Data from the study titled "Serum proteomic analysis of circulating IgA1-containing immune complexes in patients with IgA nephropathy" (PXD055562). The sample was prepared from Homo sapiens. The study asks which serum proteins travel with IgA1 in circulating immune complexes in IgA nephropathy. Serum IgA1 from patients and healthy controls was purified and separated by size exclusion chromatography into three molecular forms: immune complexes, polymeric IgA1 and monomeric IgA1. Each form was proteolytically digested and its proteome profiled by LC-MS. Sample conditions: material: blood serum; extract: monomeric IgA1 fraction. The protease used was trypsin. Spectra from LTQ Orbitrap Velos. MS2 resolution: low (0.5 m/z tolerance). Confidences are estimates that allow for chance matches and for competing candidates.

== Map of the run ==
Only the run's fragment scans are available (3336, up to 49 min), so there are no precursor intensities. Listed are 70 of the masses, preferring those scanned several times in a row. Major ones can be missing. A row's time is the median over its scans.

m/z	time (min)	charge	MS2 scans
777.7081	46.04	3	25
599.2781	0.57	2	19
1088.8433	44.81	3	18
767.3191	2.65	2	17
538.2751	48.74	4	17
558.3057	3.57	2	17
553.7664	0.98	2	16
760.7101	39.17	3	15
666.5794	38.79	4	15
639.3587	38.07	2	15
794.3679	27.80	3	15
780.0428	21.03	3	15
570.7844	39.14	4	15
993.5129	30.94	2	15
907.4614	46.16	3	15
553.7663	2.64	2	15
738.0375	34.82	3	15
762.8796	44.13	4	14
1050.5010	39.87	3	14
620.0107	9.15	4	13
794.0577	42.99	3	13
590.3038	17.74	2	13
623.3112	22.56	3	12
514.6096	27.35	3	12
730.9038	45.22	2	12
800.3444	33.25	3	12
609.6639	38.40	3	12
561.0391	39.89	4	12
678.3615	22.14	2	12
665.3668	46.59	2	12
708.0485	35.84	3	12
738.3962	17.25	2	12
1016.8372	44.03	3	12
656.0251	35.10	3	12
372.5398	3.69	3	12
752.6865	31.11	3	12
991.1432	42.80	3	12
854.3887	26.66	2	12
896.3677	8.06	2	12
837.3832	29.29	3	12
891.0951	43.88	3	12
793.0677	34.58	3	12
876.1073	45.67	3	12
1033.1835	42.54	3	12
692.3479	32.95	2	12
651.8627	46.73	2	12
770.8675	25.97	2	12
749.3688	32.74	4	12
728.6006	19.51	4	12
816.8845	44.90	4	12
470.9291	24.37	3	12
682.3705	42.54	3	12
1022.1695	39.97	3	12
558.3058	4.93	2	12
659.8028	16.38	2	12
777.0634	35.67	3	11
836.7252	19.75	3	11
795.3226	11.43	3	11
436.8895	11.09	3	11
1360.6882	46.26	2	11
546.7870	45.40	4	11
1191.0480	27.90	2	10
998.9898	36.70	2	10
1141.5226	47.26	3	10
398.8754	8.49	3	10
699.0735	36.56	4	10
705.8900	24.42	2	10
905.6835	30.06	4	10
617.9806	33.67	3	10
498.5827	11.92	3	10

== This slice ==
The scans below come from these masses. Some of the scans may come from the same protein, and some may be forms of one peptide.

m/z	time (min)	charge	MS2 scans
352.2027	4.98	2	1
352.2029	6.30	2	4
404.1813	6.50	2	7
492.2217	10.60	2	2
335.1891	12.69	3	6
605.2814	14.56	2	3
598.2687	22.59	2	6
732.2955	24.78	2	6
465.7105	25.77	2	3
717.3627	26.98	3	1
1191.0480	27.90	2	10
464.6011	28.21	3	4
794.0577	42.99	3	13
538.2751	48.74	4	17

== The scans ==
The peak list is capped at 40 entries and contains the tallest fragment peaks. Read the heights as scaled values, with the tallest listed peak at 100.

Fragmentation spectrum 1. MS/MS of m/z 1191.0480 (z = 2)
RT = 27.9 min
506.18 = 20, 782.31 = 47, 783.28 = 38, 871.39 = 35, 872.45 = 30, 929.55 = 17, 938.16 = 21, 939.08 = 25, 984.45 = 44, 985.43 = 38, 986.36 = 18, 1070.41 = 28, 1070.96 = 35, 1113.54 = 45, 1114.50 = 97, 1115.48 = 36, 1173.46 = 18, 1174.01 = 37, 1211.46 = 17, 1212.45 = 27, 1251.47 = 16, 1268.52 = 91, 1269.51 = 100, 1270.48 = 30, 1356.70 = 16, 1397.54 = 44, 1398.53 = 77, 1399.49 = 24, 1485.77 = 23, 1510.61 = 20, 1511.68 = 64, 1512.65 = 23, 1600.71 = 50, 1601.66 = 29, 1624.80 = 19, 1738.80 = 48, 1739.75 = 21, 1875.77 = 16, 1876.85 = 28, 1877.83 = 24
Fragment assignments:
506.18,y6
782.31,y8
871.39,b7
938.16,y18 2+
984.45,b8
1070.41,y20 2+
1113.54,b9
1211.46,y12
1251.47,y13-NH3
1268.52,y13
1397.54,y14
1510.61,y15
1875.77,b16
Best hit: IETYHNLLEGGQEDFESSGAGK
Confidence: 90%

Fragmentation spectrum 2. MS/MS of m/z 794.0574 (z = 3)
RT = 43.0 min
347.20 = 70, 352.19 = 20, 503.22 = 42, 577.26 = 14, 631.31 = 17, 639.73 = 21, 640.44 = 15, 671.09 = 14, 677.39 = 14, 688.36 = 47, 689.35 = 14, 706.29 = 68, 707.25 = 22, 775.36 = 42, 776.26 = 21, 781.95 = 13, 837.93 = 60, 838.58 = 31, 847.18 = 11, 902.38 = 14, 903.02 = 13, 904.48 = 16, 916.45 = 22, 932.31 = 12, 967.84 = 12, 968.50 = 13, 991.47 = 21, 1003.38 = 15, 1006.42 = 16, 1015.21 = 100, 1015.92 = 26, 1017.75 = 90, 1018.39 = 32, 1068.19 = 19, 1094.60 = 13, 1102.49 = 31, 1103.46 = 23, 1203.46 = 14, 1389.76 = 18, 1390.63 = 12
Fragment assignments: no assignments
Best hit: no peptide assigned

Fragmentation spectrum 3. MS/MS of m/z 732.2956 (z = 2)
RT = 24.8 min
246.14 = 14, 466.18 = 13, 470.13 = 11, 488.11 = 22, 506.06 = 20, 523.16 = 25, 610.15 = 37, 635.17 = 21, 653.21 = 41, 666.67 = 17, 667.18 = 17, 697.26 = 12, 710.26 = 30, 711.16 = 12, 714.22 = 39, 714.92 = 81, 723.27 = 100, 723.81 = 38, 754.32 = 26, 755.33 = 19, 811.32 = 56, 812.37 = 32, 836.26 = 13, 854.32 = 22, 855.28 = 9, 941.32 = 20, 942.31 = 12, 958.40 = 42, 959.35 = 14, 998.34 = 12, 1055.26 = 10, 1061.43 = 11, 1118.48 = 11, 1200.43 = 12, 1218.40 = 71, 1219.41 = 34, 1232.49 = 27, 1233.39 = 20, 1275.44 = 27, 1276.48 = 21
Fragment assignments:
246.14,y3
466.18,y5
488.11,b7-H2O
506.06,b7
523.16,y6
610.15,y7
635.17,b8-H2O
653.21,b8
697.26,y8
710.26,b9
711.16,b9 isotope
723.27,prec-H2O 2+
754.32,y9
811.32,y10
812.37,y10 isotope
836.26,b11-H2O
854.32,b11
855.28,b11 isotope
941.32,b12
942.31,b12 isotope
958.40,y11
959.35,y11 isotope
998.34,b13
1055.26,b14
1061.43,y12
1118.48,y13
1200.43,b15-H2O
1218.40,b15
1219.41,b15 isotope
1232.49,y15
1233.39,y15 isotope
1275.44,b16
1276.48,b16 isotope
Best hit: GSSGGGCFGGSSGGYGGL
Confidence: 99%

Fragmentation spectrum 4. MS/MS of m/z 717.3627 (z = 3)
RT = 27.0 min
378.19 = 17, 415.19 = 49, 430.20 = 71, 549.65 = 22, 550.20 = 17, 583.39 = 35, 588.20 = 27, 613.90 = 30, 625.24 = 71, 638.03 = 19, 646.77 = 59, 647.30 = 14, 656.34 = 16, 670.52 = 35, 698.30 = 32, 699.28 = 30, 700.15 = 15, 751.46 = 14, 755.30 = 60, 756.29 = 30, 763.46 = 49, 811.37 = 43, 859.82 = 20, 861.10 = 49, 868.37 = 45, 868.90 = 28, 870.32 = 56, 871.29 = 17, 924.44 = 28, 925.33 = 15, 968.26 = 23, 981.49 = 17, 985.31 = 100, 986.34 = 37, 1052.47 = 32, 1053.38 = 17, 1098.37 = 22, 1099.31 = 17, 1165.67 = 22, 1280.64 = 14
Fragment assignments:
549.65,y10 2+
613.90,y11 2+
670.52,b13 2+
755.30,y14 2+
811.37,y7
859.82,b17 2+
924.44,b9
925.33,b9 isotope
Best hit: FATYSALIGESQAGGQHRTR
Confidence: 45%

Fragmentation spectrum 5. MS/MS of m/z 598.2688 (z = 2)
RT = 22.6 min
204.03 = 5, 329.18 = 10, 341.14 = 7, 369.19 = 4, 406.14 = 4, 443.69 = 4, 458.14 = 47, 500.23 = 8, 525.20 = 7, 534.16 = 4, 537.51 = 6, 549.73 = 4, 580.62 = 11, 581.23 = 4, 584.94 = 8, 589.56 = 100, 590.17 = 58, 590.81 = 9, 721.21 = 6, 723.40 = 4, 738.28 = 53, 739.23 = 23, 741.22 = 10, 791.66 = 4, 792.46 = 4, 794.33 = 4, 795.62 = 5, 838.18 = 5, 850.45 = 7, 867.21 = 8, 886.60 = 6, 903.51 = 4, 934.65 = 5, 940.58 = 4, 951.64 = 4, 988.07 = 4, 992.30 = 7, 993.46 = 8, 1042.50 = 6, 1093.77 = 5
Fragment assignments:
204.03,y2
329.18,b4
341.14,y3
458.14,b5
549.73,y10 2+
589.56,prec-H2O 2+
590.17,prec-NH3 2+
721.21,y6-NH3
738.28,y6
739.23,y6 isotope
741.22,b7
838.18,b8-NH3
992.30,b9
Best hit: PGCAEPWNHGK
Confidence: 99%

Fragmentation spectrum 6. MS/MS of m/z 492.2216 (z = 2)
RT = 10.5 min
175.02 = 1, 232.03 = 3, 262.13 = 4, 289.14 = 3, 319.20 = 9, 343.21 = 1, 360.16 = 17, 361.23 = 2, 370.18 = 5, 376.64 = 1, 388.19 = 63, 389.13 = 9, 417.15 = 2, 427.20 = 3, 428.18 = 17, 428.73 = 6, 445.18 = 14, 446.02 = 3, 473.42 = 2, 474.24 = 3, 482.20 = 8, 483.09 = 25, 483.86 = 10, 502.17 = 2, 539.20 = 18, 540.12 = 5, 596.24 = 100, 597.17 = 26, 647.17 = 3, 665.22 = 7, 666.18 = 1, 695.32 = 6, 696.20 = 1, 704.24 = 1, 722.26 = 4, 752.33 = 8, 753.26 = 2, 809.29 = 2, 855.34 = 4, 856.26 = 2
Fragment assignments:
175.02,y1
232.03,b3
262.13,y2
289.14,b4
319.20,y3
360.16,a5
370.18,b5-H2O
388.19,b5
389.13,b5 isotope
427.20,b6-H2O
428.18,y9 2+
445.18,b6
446.02,b6 isotope
474.24,a7
482.20,y4
483.09,prec-H2O 2+
502.17,b7
539.20,y5
540.12,y5 isotope
596.24,y6
597.17,y6 isotope
647.17,b8-H2O
665.22,b8
666.18,b8 isotope
695.32,y7
696.20,y7 isotope
704.24,b9-H2O
722.26,b9
752.33,y8
753.26,y8 isotope
809.29,b10
855.34,y9
856.26,y9 isotope
Best hit: GACGVGGYGSR
Confidence: 99%

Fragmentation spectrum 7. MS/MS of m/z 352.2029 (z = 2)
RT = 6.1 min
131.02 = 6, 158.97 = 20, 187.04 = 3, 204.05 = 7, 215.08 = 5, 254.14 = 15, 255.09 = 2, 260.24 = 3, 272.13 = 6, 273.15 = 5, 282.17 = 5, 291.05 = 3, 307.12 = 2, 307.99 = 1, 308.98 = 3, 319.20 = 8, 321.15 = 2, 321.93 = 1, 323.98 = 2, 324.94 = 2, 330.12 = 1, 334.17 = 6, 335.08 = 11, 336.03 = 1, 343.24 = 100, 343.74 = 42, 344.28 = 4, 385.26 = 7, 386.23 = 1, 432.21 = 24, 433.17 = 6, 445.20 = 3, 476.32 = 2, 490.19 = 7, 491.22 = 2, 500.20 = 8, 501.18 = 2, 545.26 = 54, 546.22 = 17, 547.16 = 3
Fragment assignments:
187.04,y2-NH3
204.05,y2
254.14,b3-H2O
272.13,b3
343.24,prec-H2O 2+
432.21,y4
433.17,y4 isotope
500.20,b5
501.18,b5 isotope
Best hit: SLADIGK
Confidence: 25%
Runners-up: TGVELGK (25%); ALSDLGK (5%)

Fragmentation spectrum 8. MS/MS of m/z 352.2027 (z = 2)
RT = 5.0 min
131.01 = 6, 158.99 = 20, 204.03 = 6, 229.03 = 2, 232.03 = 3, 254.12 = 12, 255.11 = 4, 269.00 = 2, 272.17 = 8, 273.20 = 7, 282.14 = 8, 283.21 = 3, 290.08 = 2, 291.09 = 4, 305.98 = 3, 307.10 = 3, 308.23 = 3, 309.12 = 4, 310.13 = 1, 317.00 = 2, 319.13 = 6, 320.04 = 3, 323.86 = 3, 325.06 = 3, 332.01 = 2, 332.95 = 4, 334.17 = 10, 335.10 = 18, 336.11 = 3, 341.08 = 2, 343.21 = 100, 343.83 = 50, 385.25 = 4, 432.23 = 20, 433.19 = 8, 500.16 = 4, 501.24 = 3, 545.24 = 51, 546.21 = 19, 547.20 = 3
Fragment assignments:
131.01,a2
158.99,b2
204.03,y2
343.21,prec-H2O 2+
500.16,b5
545.24,y5
546.21,y5 isotope
Best hit: TGVELGK
Confidence: 30%
Runners-up: SLADIGK (20%)

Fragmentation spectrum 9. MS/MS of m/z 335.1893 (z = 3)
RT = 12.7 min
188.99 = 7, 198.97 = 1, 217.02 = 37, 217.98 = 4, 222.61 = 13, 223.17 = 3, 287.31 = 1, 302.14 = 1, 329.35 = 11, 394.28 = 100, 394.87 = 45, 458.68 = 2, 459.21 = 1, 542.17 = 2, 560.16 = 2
Fragment assignments:
188.99,a2
217.02,b2 or y4 2+
222.61,b4 2+
329.35,prec-H2O 3+
394.28,y7 2+
560.16,y5
Best hit: DTVKQGISR
Confidence: 90%

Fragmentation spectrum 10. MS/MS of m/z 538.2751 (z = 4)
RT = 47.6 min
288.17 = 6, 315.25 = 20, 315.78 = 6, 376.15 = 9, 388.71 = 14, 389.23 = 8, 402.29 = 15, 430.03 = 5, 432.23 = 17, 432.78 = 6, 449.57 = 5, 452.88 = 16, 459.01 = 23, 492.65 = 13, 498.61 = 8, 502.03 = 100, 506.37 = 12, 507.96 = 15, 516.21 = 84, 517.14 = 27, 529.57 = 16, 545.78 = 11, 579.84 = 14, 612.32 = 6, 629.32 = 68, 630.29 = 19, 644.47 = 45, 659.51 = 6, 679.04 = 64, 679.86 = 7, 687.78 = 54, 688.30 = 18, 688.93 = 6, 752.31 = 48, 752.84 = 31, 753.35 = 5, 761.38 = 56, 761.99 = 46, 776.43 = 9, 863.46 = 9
Fragment assignments:
315.78,y5 2+
430.03,y10 3+
459.01,y3
506.37,y8 2+
516.21,y4
517.14,y4 isotope
612.32,y5-H2O
644.47,y10 2+
659.51,b16 3+
863.46,b7
Best hit: FQTIPLYYIEDHNGRQR
Confidence: 90%

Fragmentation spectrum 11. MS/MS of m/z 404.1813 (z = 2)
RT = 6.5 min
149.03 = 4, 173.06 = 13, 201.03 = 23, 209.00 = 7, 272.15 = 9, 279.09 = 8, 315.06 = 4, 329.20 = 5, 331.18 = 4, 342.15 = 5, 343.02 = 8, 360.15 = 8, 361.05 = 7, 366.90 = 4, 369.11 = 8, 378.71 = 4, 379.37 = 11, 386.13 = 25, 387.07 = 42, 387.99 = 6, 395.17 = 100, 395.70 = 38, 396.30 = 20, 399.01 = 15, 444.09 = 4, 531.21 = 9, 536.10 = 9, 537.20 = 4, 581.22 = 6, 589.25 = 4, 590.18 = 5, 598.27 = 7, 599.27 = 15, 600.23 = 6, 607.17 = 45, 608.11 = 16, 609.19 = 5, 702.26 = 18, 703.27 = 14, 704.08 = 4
Fragment assignments:
173.06,a2
201.03,b2
209.00,y2
272.15,b3
369.11,b4
395.17,prec-H2O 2+
536.10,y5
537.20,y5 isotope
581.22,b6-H2O
589.25,y6-H2O
599.27,b6
600.23,b6 isotope
607.17,y6
608.11,y6 isotope
702.26,b7
Best hit: TVAPTECS
Confidence: 98%

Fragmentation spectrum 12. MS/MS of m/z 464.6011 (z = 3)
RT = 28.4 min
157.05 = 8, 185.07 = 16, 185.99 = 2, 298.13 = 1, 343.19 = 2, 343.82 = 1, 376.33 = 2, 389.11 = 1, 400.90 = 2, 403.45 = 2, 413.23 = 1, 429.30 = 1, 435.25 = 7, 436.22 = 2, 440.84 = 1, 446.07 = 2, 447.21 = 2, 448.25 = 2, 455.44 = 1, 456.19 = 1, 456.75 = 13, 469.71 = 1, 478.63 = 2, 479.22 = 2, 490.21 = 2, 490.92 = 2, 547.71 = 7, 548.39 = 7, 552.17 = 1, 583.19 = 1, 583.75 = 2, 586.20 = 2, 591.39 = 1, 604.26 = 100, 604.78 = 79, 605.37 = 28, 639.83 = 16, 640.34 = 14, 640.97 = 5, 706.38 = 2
Fragment assignments:
157.05,y1-H2O
435.25,a4
456.75,y8-NH3 2+ or y8-H2O 2+
639.83,y11 2+
Best hit: IYSVKPLLDTSR
Confidence: 35%

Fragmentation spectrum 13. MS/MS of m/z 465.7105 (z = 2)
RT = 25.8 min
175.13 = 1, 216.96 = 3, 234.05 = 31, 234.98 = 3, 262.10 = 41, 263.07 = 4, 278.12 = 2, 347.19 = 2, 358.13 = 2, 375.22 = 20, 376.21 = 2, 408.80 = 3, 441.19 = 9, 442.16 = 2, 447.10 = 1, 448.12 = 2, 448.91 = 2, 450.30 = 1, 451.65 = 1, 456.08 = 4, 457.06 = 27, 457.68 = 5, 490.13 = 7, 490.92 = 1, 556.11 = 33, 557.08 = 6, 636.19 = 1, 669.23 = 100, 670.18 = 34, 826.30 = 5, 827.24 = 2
Fragment assignments:
175.13,y1
234.05,a2
262.10,y2 or b2
358.13,b3-NH3
375.22,b3
408.80,y6 2+
556.11,y4
557.08,y4 isotope
669.23,y5 or b5
Best hit: NM(ox)IYMSR
Confidence: 95%

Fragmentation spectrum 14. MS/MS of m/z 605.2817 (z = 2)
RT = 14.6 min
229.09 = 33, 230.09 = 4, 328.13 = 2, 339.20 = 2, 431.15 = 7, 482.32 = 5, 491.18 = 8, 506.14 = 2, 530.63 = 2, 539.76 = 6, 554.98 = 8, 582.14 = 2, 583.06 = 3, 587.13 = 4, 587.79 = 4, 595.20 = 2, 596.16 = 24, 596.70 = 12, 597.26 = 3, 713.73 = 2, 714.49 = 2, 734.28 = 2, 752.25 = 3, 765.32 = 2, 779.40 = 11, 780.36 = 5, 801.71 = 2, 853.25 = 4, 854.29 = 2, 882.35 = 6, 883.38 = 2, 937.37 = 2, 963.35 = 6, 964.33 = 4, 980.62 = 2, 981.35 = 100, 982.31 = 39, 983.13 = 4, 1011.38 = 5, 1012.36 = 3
Fragment assignments:
229.09,y2
328.13,b3
339.20,y3-H2O
431.15,b4
506.14,y9 2+
554.98,y10 2+
596.16,prec-H2O 2+
734.28,b7-H2O
752.25,b7
779.40,y7
780.36,y7 isotope
853.25,b8
854.29,b8 isotope
882.35,y8
883.38,y8 isotope
963.35,b9-H2O
981.35,b9
982.31,b9 isotope
1011.38,y9
1012.36,y9 isotope
Best hit: TPECPSHTQPL
Confidence: 99%

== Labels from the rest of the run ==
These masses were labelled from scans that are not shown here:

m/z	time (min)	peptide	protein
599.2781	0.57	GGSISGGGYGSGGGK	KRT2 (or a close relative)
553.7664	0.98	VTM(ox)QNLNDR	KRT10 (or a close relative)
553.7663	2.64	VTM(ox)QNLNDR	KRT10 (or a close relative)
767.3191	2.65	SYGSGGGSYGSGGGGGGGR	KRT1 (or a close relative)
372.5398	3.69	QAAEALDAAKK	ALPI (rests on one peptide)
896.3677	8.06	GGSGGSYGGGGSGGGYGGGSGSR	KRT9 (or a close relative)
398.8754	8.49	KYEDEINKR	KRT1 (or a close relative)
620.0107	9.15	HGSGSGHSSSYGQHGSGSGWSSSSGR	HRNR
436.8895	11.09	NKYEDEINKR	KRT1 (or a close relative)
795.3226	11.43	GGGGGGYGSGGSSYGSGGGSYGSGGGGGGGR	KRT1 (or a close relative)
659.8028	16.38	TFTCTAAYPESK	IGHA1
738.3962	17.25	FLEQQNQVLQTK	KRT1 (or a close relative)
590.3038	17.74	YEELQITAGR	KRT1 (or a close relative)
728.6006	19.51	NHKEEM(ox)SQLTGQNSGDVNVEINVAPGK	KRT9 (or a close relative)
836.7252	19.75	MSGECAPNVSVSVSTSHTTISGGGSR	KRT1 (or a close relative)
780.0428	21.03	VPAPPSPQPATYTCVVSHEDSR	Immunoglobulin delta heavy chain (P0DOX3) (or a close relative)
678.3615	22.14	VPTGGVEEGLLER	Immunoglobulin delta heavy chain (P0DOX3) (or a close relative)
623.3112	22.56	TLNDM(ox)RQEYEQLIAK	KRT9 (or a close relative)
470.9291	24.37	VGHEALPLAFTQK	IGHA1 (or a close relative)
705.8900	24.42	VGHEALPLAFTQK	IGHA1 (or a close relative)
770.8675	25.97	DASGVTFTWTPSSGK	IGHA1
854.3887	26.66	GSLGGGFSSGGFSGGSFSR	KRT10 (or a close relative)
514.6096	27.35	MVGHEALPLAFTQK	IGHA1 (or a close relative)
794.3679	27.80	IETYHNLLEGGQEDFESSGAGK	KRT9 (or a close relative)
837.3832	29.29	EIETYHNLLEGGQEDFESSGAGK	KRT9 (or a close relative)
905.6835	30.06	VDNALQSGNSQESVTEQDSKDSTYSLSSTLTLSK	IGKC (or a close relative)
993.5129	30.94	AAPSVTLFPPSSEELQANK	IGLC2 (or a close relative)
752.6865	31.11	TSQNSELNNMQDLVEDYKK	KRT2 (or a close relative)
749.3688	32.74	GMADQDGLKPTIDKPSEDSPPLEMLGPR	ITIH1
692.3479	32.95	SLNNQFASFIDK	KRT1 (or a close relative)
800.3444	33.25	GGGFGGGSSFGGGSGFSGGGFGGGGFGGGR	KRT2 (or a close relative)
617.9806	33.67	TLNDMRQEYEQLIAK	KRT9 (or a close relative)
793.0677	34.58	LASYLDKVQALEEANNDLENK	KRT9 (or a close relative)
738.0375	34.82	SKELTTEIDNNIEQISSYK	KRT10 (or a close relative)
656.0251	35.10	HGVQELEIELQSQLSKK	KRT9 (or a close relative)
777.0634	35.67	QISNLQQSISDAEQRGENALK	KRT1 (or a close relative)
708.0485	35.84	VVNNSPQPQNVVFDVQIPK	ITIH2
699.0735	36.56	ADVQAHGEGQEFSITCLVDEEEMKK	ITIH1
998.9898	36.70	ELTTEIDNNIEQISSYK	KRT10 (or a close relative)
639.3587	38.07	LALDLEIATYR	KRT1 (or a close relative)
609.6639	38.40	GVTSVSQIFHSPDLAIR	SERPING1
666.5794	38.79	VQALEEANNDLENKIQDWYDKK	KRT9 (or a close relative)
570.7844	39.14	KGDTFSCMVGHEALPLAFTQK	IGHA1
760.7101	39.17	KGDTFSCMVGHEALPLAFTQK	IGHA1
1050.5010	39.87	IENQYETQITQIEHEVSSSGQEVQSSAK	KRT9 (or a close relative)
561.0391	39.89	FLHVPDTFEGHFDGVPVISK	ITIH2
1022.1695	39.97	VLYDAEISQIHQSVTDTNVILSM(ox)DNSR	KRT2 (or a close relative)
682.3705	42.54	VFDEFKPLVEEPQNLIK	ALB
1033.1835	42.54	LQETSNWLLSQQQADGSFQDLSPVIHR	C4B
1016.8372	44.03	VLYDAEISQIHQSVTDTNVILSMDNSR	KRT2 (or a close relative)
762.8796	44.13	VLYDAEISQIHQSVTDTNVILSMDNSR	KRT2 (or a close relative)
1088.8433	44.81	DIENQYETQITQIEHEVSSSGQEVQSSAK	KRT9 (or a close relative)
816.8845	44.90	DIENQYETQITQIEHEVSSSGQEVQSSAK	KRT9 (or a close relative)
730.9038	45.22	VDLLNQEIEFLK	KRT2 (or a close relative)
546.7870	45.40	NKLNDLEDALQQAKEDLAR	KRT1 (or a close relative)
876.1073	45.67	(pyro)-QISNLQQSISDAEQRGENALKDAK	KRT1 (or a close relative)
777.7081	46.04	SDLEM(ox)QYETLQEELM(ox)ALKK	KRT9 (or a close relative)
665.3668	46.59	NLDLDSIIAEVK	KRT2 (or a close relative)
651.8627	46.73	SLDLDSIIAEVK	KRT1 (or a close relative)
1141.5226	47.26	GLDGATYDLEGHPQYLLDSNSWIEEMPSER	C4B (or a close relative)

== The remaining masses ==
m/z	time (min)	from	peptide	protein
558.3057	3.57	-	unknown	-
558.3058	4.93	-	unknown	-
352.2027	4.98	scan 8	TGVELGK (only a guess)	-
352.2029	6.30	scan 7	SLADIGK (only a guess)	-
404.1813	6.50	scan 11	TVAPTECS	IGLC2 (or a close relative)
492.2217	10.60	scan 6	GACGVGGYGSR	KRT5 (or a close relative)
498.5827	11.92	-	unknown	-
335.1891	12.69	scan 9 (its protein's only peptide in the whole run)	DTVKQGISR	CKAP2 (rests on one peptide)
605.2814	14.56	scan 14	TPECPSHTQPL	Immunoglobulin delta heavy chain (P0DOX3) (or a close relative)
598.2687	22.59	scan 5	PGCAEPWNHGK	IGHA1
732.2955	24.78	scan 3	GSSGGGCFGGSSGGYGGL	KRT10 (or a close relative)
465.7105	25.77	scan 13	NM(ox)IYMSR	SBNO2
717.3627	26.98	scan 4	FATYSALIGESQAGGQHRTR (only a guess)	SBNO2, if the peptide is right
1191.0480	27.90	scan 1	IETYHNLLEGGQEDFESSGAGK	KRT9 (or a close relative)
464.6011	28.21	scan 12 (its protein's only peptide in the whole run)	IYSVKPLLDTSR (only a guess)	PDZD2, if the peptide is right (rests on one peptide)
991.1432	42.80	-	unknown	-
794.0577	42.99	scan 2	unknown	-
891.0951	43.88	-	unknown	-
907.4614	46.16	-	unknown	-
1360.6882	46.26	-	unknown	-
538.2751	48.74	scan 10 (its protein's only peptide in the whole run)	FQTIPLYYIEDHNGRQR	BMS1 (rests on one peptide)